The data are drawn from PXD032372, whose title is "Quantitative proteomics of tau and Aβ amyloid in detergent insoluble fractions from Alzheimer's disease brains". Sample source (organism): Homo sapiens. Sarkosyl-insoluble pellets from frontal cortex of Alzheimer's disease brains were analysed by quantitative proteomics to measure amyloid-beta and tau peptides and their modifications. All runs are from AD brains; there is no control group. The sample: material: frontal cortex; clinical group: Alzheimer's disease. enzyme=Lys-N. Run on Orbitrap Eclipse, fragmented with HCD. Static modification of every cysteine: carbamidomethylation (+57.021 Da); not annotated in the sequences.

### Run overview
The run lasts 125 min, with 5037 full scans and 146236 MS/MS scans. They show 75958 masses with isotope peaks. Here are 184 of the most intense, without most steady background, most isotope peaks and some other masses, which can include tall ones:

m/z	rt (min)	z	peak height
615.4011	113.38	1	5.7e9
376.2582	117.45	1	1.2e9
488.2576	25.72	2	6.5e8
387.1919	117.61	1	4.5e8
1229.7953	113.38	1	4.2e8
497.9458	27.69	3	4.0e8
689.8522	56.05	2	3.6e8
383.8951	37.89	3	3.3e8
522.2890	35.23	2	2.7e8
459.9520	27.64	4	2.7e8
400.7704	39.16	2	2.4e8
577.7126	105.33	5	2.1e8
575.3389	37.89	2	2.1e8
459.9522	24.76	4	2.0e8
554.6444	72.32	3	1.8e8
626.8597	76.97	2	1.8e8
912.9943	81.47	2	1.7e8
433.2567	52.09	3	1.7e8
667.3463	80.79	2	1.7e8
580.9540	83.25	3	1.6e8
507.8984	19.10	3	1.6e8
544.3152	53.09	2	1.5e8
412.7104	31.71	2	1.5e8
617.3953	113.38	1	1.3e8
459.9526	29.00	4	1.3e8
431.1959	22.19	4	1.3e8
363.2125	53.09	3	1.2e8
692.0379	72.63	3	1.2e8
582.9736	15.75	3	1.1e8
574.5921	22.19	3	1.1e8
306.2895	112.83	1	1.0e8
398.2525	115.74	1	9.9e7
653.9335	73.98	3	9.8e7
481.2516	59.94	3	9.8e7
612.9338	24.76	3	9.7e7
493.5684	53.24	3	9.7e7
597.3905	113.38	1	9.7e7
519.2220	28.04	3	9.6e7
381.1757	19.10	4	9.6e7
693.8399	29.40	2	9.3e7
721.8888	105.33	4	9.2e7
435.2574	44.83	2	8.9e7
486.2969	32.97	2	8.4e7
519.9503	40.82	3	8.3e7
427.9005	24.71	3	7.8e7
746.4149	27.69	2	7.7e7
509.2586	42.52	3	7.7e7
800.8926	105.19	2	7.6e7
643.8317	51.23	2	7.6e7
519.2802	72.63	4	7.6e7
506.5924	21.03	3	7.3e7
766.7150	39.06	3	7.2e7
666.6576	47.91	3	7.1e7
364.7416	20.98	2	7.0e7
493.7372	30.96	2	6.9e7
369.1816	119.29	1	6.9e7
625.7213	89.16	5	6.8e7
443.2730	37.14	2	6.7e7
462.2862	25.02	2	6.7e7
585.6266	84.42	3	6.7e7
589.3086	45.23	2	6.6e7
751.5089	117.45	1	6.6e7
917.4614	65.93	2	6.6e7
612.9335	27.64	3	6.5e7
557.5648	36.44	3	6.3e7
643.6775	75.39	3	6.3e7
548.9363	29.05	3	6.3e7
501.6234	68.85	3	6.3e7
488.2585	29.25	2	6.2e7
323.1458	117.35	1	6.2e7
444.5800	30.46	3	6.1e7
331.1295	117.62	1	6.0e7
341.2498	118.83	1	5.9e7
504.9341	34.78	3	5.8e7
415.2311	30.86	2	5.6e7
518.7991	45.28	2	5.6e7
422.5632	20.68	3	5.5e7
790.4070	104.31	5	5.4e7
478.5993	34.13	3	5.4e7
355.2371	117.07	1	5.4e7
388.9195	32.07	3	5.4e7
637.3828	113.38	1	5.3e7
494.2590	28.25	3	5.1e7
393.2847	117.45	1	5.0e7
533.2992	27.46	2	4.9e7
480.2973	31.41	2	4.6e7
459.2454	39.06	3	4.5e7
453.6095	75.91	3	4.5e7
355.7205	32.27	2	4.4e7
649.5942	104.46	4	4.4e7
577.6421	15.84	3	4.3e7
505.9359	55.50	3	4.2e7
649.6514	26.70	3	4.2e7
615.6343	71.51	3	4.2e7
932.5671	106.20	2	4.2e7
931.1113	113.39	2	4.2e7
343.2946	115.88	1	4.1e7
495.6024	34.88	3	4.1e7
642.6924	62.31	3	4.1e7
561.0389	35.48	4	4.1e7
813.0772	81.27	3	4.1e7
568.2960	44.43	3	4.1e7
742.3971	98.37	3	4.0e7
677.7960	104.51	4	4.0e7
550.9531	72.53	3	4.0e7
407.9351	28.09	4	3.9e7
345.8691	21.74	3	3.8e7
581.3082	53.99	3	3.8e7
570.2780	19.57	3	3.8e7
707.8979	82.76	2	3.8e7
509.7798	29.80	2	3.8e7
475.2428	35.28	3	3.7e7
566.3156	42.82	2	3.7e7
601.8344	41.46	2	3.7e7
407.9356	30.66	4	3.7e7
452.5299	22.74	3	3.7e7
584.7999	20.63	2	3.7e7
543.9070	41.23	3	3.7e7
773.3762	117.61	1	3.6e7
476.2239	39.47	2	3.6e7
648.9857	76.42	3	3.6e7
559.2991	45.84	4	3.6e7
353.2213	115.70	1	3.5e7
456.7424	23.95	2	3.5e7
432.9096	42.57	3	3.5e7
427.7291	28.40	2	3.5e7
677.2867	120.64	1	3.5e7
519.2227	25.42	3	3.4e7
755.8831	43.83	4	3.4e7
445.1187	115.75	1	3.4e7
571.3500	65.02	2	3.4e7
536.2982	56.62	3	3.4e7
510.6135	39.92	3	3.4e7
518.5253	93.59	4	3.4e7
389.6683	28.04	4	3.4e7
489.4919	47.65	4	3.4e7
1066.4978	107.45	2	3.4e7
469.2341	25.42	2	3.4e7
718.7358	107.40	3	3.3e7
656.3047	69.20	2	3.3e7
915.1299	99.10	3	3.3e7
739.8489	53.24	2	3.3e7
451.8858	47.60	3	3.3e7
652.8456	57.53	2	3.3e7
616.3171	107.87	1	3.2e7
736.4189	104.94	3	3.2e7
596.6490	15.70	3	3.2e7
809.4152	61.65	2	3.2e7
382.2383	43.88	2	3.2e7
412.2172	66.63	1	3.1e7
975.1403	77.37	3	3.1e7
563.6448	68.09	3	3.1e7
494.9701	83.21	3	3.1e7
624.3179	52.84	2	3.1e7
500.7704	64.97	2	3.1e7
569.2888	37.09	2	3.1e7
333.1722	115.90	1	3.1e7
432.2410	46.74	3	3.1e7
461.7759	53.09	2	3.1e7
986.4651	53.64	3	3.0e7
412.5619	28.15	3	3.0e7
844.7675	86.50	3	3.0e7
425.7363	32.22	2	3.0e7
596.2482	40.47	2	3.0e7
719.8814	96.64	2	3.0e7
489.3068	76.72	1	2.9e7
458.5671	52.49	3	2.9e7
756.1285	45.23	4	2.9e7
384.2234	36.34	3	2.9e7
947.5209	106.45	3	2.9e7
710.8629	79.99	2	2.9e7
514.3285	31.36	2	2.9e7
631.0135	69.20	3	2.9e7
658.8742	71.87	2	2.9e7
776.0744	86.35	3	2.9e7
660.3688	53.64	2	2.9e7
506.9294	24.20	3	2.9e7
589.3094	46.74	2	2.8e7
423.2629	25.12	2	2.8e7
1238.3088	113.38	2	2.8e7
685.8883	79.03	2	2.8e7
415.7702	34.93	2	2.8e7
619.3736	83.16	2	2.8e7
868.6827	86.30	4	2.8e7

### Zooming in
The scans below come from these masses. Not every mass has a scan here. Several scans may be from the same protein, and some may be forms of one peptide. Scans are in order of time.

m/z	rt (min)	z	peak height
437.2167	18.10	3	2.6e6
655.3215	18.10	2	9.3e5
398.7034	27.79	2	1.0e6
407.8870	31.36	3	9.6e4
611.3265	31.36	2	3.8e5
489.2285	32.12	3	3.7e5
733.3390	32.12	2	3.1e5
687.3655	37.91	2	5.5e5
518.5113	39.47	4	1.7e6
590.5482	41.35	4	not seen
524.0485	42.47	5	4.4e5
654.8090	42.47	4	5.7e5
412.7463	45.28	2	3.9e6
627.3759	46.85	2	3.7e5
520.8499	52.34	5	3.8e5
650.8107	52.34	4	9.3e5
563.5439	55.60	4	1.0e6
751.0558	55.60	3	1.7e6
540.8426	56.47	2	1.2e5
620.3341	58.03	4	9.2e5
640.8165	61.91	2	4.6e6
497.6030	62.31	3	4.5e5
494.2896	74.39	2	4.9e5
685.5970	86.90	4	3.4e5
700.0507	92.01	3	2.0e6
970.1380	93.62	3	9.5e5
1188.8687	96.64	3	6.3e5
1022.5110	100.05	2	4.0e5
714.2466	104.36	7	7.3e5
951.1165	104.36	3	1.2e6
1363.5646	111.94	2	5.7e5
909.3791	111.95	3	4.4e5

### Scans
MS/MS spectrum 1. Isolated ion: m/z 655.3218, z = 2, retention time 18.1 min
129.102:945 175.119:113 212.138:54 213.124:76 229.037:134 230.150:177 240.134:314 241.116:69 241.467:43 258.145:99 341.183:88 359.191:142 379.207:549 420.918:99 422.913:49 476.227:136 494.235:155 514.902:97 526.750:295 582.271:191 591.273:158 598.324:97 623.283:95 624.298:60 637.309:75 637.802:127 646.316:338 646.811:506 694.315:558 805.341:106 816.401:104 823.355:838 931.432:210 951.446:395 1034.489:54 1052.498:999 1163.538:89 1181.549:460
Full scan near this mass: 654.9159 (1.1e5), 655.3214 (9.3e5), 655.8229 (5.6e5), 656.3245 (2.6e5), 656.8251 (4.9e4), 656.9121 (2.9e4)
Top hit: KETKEAEDGFR
Certainty: very high
Could also be: none close
Protein: Protein kinase C and casein kinase substrate in neurons protein 1 (PACSIN1, Q9BY11) (or a close relative)
Peaks accounted for:
1052.498 → y9
823.355 → y7
694.315 → y6
379.207 → y3
646.811 → prec-17^2+
1181.549 → y10
951.446 → y8
646.316 → prec-18^2+
240.134 → b2-18
526.750 → y9^2+
931.432 → b8
582.271 → y10-18^2+
230.150 → a2
591.273 → y10^2+
494.235 → y4
359.191 → b3
476.227 → y8^2+
175.119 → y1
805.341 → y7-18
816.401 → b7
258.145 → b2
598.324 → b5-18
623.283 → y5
1163.538 → y10-18
341.183 → b3-18
241.116 → b2-17
1034.489 → y9-18

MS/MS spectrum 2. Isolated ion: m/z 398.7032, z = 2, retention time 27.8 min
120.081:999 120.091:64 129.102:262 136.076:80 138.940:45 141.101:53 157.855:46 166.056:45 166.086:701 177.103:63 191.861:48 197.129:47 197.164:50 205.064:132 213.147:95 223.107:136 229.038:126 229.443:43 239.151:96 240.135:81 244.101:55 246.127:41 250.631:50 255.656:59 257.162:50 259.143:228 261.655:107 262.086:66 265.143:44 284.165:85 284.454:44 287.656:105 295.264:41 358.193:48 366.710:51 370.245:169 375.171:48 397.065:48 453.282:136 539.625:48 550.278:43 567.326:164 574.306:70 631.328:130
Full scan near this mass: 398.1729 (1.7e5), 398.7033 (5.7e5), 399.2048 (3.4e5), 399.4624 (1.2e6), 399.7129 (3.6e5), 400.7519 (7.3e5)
Top hit: KQIM[Oxidation]GGF
Certainty: very high
Could also be: none close
Protein: Protein kinase C and casein kinase substrate in neurons protein 1 (PACSIN1, Q9BY11)
Peaks accounted for:
120.081 → imm(F)
166.086 → y1
259.143 → b4^2+
370.245 → b3
567.326 → b6-64
223.107 → y2
453.282 → b4-64
205.064 → internal M[Oxidation]G
631.328 → b6
287.656 → b5^2+
239.151 → b2-18
240.135 → b2-17
574.306 → b5
262.086 → internal M[Oxidation]GG
250.631 → b4-17^2+
257.162 → b2
375.171 → internal IM[Oxidation]GG

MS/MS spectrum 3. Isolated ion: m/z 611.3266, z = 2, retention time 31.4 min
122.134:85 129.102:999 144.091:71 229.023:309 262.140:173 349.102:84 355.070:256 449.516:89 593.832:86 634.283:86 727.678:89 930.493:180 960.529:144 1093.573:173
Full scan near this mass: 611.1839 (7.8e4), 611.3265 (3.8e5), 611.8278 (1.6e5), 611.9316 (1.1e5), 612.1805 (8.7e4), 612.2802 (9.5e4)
Top hit: KYAQEVAGLKD
Certainty: high
Could also be: none close
Protein: CAP-Gly domain-containing linker protein 2 (CLIP2, Q9UDT6)
Peaks accounted for:
930.493 → y9
262.140 → y2
1093.573 → y10
960.529 → b9

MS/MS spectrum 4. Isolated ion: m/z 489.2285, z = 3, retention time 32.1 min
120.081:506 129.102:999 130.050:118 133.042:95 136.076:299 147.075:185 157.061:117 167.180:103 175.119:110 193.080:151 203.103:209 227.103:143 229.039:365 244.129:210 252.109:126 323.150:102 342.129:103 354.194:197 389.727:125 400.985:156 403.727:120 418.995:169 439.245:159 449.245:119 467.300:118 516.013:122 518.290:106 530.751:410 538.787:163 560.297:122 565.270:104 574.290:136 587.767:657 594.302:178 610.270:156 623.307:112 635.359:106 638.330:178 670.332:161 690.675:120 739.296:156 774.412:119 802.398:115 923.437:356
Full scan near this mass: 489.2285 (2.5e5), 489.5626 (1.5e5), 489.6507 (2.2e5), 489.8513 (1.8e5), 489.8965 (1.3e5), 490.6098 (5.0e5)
Top hit: KSYCAEIAHNVSS
Certainty: very high
Could also be: none close
Protein: Large ribosomal subunit protein eL32 (RPL32, P62910)
Peaks accounted for:
587.767 → b10^2+
530.751 → b9^2+
923.437 → b8
136.076 → imm(Y)
739.296 → b6
610.270 → b5
193.080 → y2
133.042 → imm(C(cam))

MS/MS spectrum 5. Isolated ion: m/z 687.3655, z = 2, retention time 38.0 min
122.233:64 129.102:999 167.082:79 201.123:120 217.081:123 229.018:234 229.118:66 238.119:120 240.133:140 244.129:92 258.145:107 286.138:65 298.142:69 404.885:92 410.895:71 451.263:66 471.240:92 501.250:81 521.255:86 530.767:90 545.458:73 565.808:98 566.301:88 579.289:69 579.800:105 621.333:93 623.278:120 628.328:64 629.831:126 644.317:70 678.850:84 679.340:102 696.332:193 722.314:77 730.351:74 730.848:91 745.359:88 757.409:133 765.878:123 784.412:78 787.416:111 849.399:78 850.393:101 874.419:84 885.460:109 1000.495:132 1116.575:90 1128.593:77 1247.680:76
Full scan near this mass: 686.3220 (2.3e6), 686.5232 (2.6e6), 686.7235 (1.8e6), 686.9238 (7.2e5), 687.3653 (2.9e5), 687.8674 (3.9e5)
Top hit: KETVEGLQDKLN
Certainty: very high
Could also be: none close
Protein: CAP-Gly domain-containing linker protein 2 (CLIP2, Q9UDT6)
Peaks accounted for:
240.133 → b2-18
757.409 → b7
1000.495 → b9
787.416 → y7
885.460 → b8
258.145 → b2
621.333 → b11^2+
1116.575 → y10
678.850 → prec-17^2+
1128.593 → b10
644.317 → b6
229.118 → y2-17
286.138 → internal VEG

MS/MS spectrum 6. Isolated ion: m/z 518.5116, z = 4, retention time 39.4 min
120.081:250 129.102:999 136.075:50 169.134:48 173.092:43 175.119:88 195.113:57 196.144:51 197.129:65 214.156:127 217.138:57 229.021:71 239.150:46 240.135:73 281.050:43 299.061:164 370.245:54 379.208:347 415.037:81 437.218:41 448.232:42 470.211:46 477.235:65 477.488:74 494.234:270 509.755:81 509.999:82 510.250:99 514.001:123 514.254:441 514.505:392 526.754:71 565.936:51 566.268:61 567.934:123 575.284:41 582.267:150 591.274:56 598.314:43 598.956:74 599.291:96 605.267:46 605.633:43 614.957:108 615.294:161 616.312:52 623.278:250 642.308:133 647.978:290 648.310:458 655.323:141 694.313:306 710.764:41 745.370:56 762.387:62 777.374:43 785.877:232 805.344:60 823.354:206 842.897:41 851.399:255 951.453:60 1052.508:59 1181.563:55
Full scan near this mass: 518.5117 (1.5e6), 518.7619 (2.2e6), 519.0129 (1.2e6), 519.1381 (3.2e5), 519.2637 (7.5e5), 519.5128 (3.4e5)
Compared with scan 1, this peptide measures about 761.39 Da heavier. Shared peaks include scan 1's y4, y5, y6, y7, y8, y9, y9^2+ and y10^2+.
Top hit: KQIMGGFKETKEAEDGFR
Certainty: very high
Could also be: none close
Protein: Protein kinase C and casein kinase substrate in neurons protein 1 (PACSIN1, Q9BY11)
Peaks accounted for:
648.310 → y17^3+
514.254 → prec-17^4+
514.505 → prec-17^4+ iso1
379.208 → y3
694.313 → y6
494.234 → y4
851.399 → y15^2+
623.278 → y5
120.081 → b2-18^2+
785.877 → y14^2+
823.354 → y7
582.267 → y10-18^2+
655.323 → y11^2+
567.934 → y15^3+
175.119 → y1
240.135 → b2-17
526.754 → y9^2+
762.387 → b7
951.453 → y8
805.344 → y7-18
1052.508 → y9
745.370 → b7-17
591.274 → y10^2+
370.245 → b3
239.150 → b2-18
605.267 → y5-18
777.374 → y14-17^2+
605.633 → y16^3+
437.218 → y11^3+

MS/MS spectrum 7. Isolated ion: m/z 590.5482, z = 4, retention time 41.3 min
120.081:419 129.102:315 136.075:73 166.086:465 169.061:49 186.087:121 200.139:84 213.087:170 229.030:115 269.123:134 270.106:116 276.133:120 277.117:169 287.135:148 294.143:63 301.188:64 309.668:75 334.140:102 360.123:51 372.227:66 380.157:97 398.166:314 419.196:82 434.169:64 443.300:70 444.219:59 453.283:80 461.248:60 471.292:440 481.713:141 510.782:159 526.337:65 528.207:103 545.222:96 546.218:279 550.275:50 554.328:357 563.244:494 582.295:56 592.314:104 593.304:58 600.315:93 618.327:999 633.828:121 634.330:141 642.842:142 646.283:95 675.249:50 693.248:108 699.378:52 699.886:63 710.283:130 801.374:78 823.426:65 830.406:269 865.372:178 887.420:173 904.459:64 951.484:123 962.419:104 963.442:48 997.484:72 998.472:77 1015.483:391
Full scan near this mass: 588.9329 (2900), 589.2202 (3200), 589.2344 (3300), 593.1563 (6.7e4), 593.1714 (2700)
Top hit: KGQPREPQVYTLPPSREEM[Oxidation]T
Certainty: high
Could also be: none close
Protein: Immunoglobulin heavy constant gamma 2 (IGHG2, P01859) (or a close relative)
Peaks accounted for:
865.372 → y7
510.782 → b9^2+
642.842 → b11^2+
481.713 → y8^2+
634.330 → b11-17^2+
633.828 → b11-18^2+
962.419 → y8
592.314 → b10^2+
801.374 → y7-64
136.075 → imm(Y)
904.459 → b8-17
461.248 → b8^2+
699.378 → b12^2+
Looks chimeric with: KATAVM[Oxidation]PDGQF, charge 2, m/z 590.79; its peaks: y1 166.086, b2 200.139, y2 294.143, b3 301.188, b4 372.227, b5 471.292, y5 563.244, b6 618.327, y6 710.283, b8 830.406, b10 1015.483

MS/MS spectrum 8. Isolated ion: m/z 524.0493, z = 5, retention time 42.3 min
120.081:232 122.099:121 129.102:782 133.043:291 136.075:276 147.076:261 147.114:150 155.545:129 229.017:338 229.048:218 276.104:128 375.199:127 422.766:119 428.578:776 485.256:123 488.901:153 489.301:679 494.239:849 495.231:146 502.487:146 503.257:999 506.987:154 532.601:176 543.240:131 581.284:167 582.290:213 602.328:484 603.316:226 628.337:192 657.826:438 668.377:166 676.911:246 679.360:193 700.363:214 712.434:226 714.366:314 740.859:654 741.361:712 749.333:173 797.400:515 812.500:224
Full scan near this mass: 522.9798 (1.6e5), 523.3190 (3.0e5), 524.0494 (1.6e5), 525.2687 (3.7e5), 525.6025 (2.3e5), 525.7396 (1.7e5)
Top hit: KRIDDGHRLCNDLM[Oxidation]NCVQERA
Certainty: high
Could also be: none close
Protein: Protein kinase C and casein kinase substrate in neurons protein 1 (PACSIN1, Q9BY11)
Peaks accounted for:
503.257 → y4
494.239 → b12^3+
741.361 → b12^2+ iso1
740.859 → b12^2+
797.400 → b13^2+
602.328 → y5
133.043 → imm(C(cam))
628.337 → b5
375.199 → y3

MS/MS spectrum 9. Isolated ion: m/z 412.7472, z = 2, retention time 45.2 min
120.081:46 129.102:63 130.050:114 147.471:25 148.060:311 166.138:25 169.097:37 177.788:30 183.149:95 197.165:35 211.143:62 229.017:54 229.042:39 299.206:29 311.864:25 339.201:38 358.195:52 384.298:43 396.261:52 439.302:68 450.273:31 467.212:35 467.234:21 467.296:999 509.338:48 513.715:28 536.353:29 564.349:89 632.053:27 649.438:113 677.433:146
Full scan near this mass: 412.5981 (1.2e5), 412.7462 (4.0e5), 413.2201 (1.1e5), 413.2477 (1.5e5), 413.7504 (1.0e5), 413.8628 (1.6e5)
Top hit: KGLPAPIE
Certainty: very high
Could also be: none close
Protein: Immunoglobulin heavy constant gamma 2 (IGHG2, P01859)
Peaks accounted for:
467.296 → b5
148.060 → y1
677.433 → b7
130.050 → y1-18
649.438 → a7
183.149 → internal LP-28
564.349 → b6
439.302 → a5
211.143 → internal LP
396.261 → b4
358.195 → y3
339.201 → internal GLPA
169.097 → b2-17
450.273 → b5-17
536.353 → a6
299.206 → b3

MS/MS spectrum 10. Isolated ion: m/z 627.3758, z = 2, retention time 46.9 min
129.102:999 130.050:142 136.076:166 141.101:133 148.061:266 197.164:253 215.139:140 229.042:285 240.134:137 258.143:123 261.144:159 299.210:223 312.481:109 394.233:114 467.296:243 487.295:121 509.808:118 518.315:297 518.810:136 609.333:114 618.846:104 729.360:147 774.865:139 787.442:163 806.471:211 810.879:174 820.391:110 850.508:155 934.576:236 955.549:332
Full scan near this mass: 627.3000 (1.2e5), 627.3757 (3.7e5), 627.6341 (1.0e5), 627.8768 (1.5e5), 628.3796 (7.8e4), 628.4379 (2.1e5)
Top hit: KGLPAPIEKTIS
Certainty: high
Could also be: none close
Protein: Immunoglobulin heavy constant gamma 2 (IGHG2, P01859)
Peaks accounted for:
955.549 → y9
518.315 → b10^2+
467.296 → b5
934.576 → b9
299.210 → b3
806.471 → b8
509.808 → b10-17^2+
394.233 → y7^2+

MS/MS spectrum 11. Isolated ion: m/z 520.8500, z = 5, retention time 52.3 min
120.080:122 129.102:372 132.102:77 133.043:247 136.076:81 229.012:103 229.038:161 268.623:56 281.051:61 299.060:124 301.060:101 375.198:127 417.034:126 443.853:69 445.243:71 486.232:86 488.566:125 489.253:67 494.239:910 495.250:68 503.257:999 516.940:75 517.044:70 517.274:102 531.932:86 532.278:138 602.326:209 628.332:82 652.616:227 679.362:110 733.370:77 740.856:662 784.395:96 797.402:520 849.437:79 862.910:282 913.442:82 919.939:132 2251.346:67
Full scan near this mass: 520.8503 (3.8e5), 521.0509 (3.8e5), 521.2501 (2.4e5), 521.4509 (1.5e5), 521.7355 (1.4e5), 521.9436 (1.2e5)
Against scan 8, this peptide measures about 16.00 Da lighter. The peaks in common include that scan's b5, b12^2+, b12^3+, b13^2+, y3, y4 and y5.
Top hit: KRIDDGHRLCNDLMNCVQERA
Certainty: high
Could also be: none close
Protein: Protein kinase C and casein kinase substrate in neurons protein 1 (PACSIN1, Q9BY11)
Peaks accounted for:
503.257 → y4
494.239 → b12^3+
740.856 → b12^2+
797.402 → b13^2+
862.910 → b14^2+
133.043 → imm(C(cam))
602.326 → y5
919.939 → b15^2+
375.198 → y3
531.932 → b13^3+
486.232 → y4-17
628.332 → b5

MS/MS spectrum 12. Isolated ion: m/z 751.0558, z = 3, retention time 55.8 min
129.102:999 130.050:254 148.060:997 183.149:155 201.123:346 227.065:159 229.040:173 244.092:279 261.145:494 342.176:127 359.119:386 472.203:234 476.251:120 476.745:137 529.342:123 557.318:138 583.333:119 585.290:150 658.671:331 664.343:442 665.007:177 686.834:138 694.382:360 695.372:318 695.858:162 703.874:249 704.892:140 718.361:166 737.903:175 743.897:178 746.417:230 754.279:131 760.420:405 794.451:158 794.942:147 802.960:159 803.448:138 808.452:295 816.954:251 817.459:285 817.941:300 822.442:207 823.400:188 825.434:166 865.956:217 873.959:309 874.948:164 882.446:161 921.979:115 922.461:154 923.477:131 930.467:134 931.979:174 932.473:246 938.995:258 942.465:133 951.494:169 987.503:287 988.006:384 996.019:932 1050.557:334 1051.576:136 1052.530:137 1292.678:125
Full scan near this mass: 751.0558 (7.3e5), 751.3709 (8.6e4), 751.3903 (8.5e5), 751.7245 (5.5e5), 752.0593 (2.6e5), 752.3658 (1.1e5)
Top hit: KVSELHQEVKNNLLNEDLE
Certainty: very high
Could also be: none close
Protein: Protein kinase C and casein kinase substrate in neurons protein 1 (PACSIN1, Q9BY11)
Peaks accounted for:
148.060 → y1
996.019 → b17^2+
261.145 → y2
760.420 → b13^2+
359.119 → internal NED
988.006 → b17-17^2+ iso1
694.382 → b6
1050.557 → b9
695.372 → b12-17^2+
808.452 → b14-17^2+
987.503 → b17-17^2+
817.459 → b14^2+ iso1
130.050 → y1-18
816.954 → b14^2+
703.874 → b12^2+
472.203 → internal LNED
822.442 → b7
951.494 → b8
794.451 → a7
557.318 → b5
342.176 → internal NNL
1292.678 → b11
476.251 → b8^2+

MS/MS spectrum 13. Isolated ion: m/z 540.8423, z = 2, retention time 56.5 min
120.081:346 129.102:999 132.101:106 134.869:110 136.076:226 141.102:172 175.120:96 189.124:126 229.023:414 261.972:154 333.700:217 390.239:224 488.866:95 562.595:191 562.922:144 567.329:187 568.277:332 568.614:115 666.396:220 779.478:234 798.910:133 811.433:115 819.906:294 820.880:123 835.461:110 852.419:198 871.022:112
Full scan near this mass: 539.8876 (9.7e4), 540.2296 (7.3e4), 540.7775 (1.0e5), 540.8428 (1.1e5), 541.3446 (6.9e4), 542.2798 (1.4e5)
Top hit: KTISHVIIGL
Certainty: very high
Could also be: none close
Protein: RuvB-like 1 (RUVBL1, Q9Y265)
Peaks accounted for:
779.478 → b7
390.239 → b7^2+
666.396 → b6
333.700 → b6^2+
567.329 → b5
189.124 → y2
132.101 → y1

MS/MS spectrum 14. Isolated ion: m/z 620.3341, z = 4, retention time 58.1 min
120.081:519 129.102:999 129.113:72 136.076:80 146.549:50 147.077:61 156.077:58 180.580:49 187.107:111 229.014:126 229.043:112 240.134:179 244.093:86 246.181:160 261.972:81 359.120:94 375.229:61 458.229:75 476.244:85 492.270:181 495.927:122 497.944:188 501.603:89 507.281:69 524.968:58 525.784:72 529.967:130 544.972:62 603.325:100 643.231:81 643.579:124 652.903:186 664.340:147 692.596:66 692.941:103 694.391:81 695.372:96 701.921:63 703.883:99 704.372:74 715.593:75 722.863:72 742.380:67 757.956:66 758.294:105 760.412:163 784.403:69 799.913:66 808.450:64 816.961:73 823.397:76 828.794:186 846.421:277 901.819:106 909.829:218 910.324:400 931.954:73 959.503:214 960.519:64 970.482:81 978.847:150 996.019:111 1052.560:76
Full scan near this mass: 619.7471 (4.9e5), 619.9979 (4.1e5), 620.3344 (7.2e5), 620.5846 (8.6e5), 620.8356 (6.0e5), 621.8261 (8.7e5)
Compared with scan 12, the neutral mass is about 227.16 Da heavier. Shared peaks include scan 12's b6, b8^2+, b12^2+, b13^2+, b14^2+ and b17^2+. Moved by the same mass: that scan's y1 to 375.229 (y3 here).
Top hit: KVSELHQEVKNNLLNEDLEKV
Certainty: very high
Could also be: none close
Protein: Protein kinase C and casein kinase substrate in neurons protein 1 (PACSIN1, Q9BY11)
Peaks accounted for:
846.421 → y7
959.503 → y8
760.412 → b13^2+
246.181 → y2
664.340 → b17^3+
996.019 → b17^2+
603.325 → y5
703.883 → b12^2+
695.372 → b12-17^2+
359.120 → internal NED
476.244 → b8^2+
694.391 → b6
1052.560 → b18^2+
816.961 → b14^2+
525.784 → b9^2+
507.281 → b13^3+
808.450 → b14-17^2+
544.972 → b14^3+
375.229 → y3

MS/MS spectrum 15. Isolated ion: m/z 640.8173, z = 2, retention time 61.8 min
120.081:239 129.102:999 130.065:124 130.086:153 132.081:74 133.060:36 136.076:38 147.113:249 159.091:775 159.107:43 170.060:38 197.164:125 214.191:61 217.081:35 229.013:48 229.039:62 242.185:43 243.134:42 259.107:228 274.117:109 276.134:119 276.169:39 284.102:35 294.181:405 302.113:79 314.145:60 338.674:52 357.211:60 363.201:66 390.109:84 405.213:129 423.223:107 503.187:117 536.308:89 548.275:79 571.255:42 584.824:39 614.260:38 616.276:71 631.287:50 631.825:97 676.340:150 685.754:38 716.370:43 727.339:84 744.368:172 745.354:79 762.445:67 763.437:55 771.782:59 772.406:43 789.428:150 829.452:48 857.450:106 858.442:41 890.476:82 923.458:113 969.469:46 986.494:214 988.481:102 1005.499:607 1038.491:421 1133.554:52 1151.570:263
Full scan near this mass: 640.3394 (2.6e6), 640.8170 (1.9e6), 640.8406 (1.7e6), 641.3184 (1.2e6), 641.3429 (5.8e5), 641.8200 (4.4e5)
Top hit: KAYGQQLTDWA
Certainty: very high
Could also be: none close
Protein: Protein kinase C and casein kinase substrate in neurons protein 1 (PACSIN1, Q9BY11)
Peaks accounted for:
159.091 → imm(W)
1005.499 → b9
676.340 → b6
789.428 → b7
276.134 → y2
988.481 → b9-17
890.476 → b8
548.275 → b5
363.201 → b3
314.145 → internal GQQ
338.674 → b6^2+
772.406 → b7-17
136.076 → imm(Y)
Looks chimeric with: KIDCNLLEFK, charge 2, m/z 640.34; its peaks: y1 147.113, b2 242.185, y2 294.181, b3 357.211, y3 423.223, y4 536.308, b5 631.287, b6 744.368, y6 763.437, b7 857.450, b8 986.494, y8 1038.491, y9 1151.570

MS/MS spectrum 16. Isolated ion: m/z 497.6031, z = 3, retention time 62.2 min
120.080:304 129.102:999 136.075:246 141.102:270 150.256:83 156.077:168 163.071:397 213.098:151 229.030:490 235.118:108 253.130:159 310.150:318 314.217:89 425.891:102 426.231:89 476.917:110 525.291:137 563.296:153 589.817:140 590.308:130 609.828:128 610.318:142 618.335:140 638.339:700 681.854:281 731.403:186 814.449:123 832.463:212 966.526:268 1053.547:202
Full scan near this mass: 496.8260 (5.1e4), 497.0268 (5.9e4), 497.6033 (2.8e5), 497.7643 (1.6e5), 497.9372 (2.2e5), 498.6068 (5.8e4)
Top hit: unidentified

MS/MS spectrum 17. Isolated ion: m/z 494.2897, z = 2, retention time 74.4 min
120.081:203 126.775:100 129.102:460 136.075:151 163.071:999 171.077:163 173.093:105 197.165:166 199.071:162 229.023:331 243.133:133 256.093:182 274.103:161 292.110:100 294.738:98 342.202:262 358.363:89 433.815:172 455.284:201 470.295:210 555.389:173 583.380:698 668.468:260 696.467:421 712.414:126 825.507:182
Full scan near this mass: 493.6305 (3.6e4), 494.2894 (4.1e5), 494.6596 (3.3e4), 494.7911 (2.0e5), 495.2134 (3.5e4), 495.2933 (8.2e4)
Top hit: KILDLIESG
Certainty: very high
Could also be: none close
Protein: Aldehyde dehydrogenase 1A1 (ALDH1A1, P00352)
Peaks accounted for:
163.071 → y2
583.380 → b5
696.467 → b6
342.202 → internal ILD
668.468 → a6
470.295 → b4
455.284 → internal ILDL
825.507 → b7
555.389 → a5
274.103 → y3-18
243.133 → internal IE
292.110 → y3

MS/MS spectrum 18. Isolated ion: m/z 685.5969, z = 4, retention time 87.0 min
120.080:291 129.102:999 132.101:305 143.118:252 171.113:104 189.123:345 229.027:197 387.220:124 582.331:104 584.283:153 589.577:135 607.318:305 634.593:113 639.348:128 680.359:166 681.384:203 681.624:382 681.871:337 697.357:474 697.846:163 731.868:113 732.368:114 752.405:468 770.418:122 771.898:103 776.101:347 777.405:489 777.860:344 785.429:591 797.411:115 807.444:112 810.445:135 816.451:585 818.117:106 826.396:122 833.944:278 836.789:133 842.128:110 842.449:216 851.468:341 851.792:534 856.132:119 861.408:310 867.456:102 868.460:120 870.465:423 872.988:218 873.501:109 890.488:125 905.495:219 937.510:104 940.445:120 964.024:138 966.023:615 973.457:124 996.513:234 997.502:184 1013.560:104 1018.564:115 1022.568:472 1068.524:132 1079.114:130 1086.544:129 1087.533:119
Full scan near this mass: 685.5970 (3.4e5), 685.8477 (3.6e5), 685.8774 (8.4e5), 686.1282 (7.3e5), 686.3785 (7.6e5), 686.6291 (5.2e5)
Top hit: KNDGAVGGVRYFECPALQGIFTRPS
Certainty: low
Could also be: none close
Protein: CAP-Gly domain-containing linker protein 2 (CLIP2, Q9UDT6), if the peptide is right
Peaks accounted for:
697.357 → b13^2+
861.408 → b16^2+
607.318 → y5
120.080 → imm(F)
905.495 → y8
973.457 → b18-17^2+
1018.564 → y9

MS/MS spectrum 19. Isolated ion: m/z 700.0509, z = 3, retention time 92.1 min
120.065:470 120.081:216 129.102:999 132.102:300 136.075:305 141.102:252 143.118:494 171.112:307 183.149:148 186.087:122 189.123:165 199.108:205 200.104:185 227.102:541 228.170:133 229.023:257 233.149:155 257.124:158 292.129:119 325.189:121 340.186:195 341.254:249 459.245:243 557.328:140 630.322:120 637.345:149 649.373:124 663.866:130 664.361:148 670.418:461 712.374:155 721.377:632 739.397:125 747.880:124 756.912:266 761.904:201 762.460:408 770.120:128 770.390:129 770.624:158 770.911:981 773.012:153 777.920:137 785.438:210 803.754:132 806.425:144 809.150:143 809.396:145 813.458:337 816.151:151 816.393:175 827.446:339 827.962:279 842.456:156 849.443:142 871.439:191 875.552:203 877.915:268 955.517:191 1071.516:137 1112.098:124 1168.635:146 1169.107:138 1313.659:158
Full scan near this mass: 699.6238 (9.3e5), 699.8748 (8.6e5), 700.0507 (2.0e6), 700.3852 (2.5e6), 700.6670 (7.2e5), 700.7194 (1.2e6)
Top hit: KVISELN[Deamidated]GKNIEDVIAQGIG
Certainty: very high
Could also be: none close
Protein: Large ribosomal subunit protein P2 (RPLP2, P05387)
Peaks accounted for:
770.911 → b14^2+
721.377 → b13^2+
670.418 → b6
827.446 → b15^2+
171.112 → y2-18
341.254 → b3
785.438 → b7
761.904 → b14-18^2+
955.517 → b18^2+
189.123 → y2
257.124 → internal AQG
842.456 → b8
712.374 → b13-18^2+
557.328 → b5
228.170 → b2
663.866 → b12^2+

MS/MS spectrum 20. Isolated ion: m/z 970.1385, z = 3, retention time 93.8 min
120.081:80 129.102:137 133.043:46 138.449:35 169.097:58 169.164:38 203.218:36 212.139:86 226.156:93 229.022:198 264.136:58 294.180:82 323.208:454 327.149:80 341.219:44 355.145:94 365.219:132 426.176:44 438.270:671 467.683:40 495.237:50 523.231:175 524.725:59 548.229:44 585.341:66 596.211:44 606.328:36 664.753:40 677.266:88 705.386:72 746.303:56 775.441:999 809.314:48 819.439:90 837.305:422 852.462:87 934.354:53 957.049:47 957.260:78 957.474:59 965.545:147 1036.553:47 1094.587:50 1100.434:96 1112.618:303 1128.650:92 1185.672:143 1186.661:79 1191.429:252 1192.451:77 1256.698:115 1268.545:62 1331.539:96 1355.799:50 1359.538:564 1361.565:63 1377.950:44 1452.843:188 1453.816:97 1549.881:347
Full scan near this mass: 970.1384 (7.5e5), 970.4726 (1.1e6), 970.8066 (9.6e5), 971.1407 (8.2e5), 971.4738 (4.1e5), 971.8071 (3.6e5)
Top hit: KCCVECPPCPAPPVAGPSVFLFPPKP
Certainty: very high
Could also be: none close
Protein: Immunoglobulin heavy constant gamma 2 (IGHG2, P01859)
Peaks accounted for:
775.441 → y15^2+
438.270 → y4
1359.538 → b11
323.208 → y3-18
837.305 → b6
1549.881 → y15
1191.429 → b9
1452.843 → y14
523.231 → internal PPCPA
1185.672 → y11
365.219 → internal APPV
1256.698 → y12
1331.539 → a11
355.145 → internal CPP
226.156 → y2-18
1128.650 → y10
677.266 → b5
294.180 → internal PPV
120.081 → imm(F)
585.341 → y5
169.097 → internal PA
934.354 → b7
1355.799 → y13
809.314 → a6
1036.553 → y20^2+
133.043 → imm(C(cam))
548.229 → b4
341.219 → y3
467.683 → b7^2+

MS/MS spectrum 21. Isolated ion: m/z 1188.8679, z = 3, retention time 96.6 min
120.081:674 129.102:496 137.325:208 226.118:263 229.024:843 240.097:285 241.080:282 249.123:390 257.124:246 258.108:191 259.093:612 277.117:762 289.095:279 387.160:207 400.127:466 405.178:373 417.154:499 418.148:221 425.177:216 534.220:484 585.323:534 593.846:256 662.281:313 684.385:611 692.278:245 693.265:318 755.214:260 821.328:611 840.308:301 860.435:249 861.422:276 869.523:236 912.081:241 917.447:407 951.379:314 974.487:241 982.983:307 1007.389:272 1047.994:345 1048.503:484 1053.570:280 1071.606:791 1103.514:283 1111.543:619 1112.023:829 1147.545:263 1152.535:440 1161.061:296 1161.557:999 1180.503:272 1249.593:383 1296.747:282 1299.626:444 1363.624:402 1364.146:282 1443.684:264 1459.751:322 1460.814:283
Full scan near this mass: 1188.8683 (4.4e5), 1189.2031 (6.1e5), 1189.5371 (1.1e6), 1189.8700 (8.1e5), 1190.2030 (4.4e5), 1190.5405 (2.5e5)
Top hit: KVLEDVGKTTPQYMENMEQVFEQCQQFEE
Certainty: high
Could also be: none close
Protein: Protein kinase C and casein kinase substrate in neurons protein 1 (PACSIN1, Q9BY11)
Peaks accounted for:
1071.606 → b10
120.081 → imm(F)
1111.543 → b19^2+
259.093 → y2-18
684.385 → b6
585.323 → b5
417.154 → internal QCQ
534.220 → y4-18
1152.535 → b20-17^2+
917.447 → b16^2+
405.178 → internal FEQ
1459.751 → b13
662.281 → y5-18
982.983 → b17^2+
840.308 → y6
1161.061 → b20^2+
860.435 → b15^2+
869.523 → b8

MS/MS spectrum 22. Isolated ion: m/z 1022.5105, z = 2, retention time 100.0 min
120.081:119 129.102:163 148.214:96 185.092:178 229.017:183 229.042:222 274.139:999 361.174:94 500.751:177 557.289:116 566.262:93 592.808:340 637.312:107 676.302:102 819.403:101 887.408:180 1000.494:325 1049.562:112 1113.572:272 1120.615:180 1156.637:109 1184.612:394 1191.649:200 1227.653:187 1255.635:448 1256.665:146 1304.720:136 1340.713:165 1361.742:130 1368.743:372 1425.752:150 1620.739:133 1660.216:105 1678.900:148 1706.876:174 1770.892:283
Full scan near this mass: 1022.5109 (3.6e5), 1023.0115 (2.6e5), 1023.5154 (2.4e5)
Top hit: M[Oxidation]RYVASYLLAALGGNSSPSA
Certainty: very high
Could also be: none close
Protein: Large ribosomal subunit protein P2 (RPLP2, P05387)
Peaks accounted for:
274.139 → y3
1255.635 → b11
1184.612 → b10
1368.743 → b12
592.808 → b10^2+
1000.494 → b8
1770.892 → b17
1113.572 → b9
1191.649 → b11-64
1227.653 → a11
1120.615 → b10-64
887.408 → b7
185.092 → internal SP
1706.876 → b17-64
1425.752 → b13
637.312 → b5
676.302 → y8
361.174 → y4

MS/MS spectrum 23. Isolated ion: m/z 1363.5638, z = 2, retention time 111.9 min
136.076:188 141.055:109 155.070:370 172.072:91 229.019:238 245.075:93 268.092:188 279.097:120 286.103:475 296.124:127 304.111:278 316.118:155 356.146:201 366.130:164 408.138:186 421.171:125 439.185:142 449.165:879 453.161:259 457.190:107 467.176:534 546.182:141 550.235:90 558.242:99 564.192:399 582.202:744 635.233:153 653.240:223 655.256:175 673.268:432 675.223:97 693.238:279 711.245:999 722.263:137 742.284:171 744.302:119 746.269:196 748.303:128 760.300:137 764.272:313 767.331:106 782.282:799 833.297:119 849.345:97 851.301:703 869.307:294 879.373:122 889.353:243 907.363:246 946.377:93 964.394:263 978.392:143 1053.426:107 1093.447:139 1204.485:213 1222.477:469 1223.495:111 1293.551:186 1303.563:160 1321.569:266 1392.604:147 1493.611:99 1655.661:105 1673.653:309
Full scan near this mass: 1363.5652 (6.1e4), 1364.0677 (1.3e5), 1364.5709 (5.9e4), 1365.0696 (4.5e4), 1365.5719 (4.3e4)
Top hit: [Acetyl]-SSSYDEASLAPEETTDSFWEVGNY
Certainty: high
Could also be: none close
Protein: Protein kinase C and casein kinase substrate in neurons protein 1 (PACSIN1, Q9BY11)
Peaks accounted for:
711.245 → b6
449.165 → b4-18
782.282 → b7
582.202 → b5
851.301 → b8-18
467.176 → b4
286.103 → b3-18
673.268 → internal PEETTD
564.192 → b5-18
764.272 → b7-18
869.307 → b8
693.238 → b6-18
304.111 → b3
964.394 → b9-18
453.161 → internal SSYD
356.146 → internal PEE
136.076 → imm(Y)
408.138 → internal YDE
366.130 → internal SYD
296.124 → y2
279.097 → y2-17
1053.426 → b10
457.190 → internal PEET
767.331 → y6
1655.661 → y14-18
558.242 → internal PEETT
245.075 → internal DE
172.072 → internal GN

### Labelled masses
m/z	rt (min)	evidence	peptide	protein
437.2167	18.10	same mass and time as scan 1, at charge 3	KETKEAEDGFR	PACSIN1 (or a close relative)
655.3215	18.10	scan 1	KETKEAEDGFR	PACSIN1 (or a close relative)
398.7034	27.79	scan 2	KQIM[Oxidation]GGF	PACSIN1
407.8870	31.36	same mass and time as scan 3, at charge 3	KYAQEVAGLKD	CLIP2
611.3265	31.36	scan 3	KYAQEVAGLKD	CLIP2
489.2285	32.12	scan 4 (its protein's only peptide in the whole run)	KSYCAEIAHNVSS	RPL32 (rests on one peptide)
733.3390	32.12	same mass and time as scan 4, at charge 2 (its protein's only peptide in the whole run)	KSYCAEIAHNVSS	RPL32 (rests on one peptide)
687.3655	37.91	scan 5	KETVEGLQDKLN	CLIP2
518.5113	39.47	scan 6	KQIMGGFKETKEAEDGFR	PACSIN1
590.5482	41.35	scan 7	KGQPREPQVYTLPPSREEM[Oxidation]T	IGHG2 (or a close relative)
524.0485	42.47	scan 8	KRIDDGHRLCNDLM[Oxidation]NCVQERA	PACSIN1
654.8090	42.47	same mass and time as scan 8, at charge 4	KRIDDGHRLCNDLM[Oxidation]NCVQERA	PACSIN1
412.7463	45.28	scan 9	KGLPAPIE	IGHG2
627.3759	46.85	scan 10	KGLPAPIEKTIS	IGHG2
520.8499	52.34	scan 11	KRIDDGHRLCNDLMNCVQERA	PACSIN1
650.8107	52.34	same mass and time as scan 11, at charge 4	KRIDDGHRLCNDLMNCVQERA	PACSIN1
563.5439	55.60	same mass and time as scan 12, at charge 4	KVSELHQEVKNNLLNEDLE	PACSIN1
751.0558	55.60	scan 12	KVSELHQEVKNNLLNEDLE	PACSIN1
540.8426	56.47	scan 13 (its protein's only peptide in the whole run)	KTISHVIIGL	RUVBL1 (rests on one peptide)
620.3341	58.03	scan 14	KVSELHQEVKNNLLNEDLEKV	PACSIN1
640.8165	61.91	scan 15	KAYGQQLTDWA	PACSIN1
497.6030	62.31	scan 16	unassigned	-
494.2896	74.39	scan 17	KILDLIESG	ALDH1A1
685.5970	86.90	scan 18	KNDGAVGGVRYFECPALQGIFTRPS (uncertain)	CLIP2, if the peptide is right
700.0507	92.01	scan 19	KVISELN[Deamidated]GKNIEDVIAQGIG	RPLP2
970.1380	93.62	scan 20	KCCVECPPCPAPPVAGPSVFLFPPKP	IGHG2
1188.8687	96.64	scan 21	KVLEDVGKTTPQYMENMEQVFEQCQQFEE	PACSIN1
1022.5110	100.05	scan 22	M[Oxidation]RYVASYLLAALGGNSSPSA	RPLP2
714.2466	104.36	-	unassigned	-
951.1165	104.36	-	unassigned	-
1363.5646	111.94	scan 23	[Acetyl]-SSSYDEASLAPEETTDSFWEVGNY	PACSIN1
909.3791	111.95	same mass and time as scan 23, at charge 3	[Acetyl]-SSSYDEASLAPEETTDSFWEVGNY	PACSIN1

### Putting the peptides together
- Scans 1, 2, 6, 8, 11, 12, 14, 15, 21 and 23: 9 peptides of Protein kinase C and casein kinase substrate in neurons protein 1 (PACSIN1, Q9BY11). These scans cover residues 2-25, 30-50, 54-64, 93-113, 123-140 and 211-239 of its 444 residues. 1 of the peptides could also come from a close relative.
- Scans 3 and 5: 2 peptides of CAP-Gly domain-containing linker protein 2 (CLIP2, Q9UDT6). These scans cover residues 587-597 and 822-833 of its 1046 residues. Scan 18 may belong here too.
- Scans 7, 9, 10 and 20: 4 peptides of Immunoglobulin heavy constant gamma 2 (IGHG2, P01859). These scans cover residues 101-126, 205-216 and 219-238 of its 395 residues. 1 of the peptides could also come from a close relative.
- Scans 19 and 22: 2 peptides of Large ribosomal subunit protein P2 (RPLP2, P05387). These scans cover residues 1-20 and 41-60 of its 115 residues.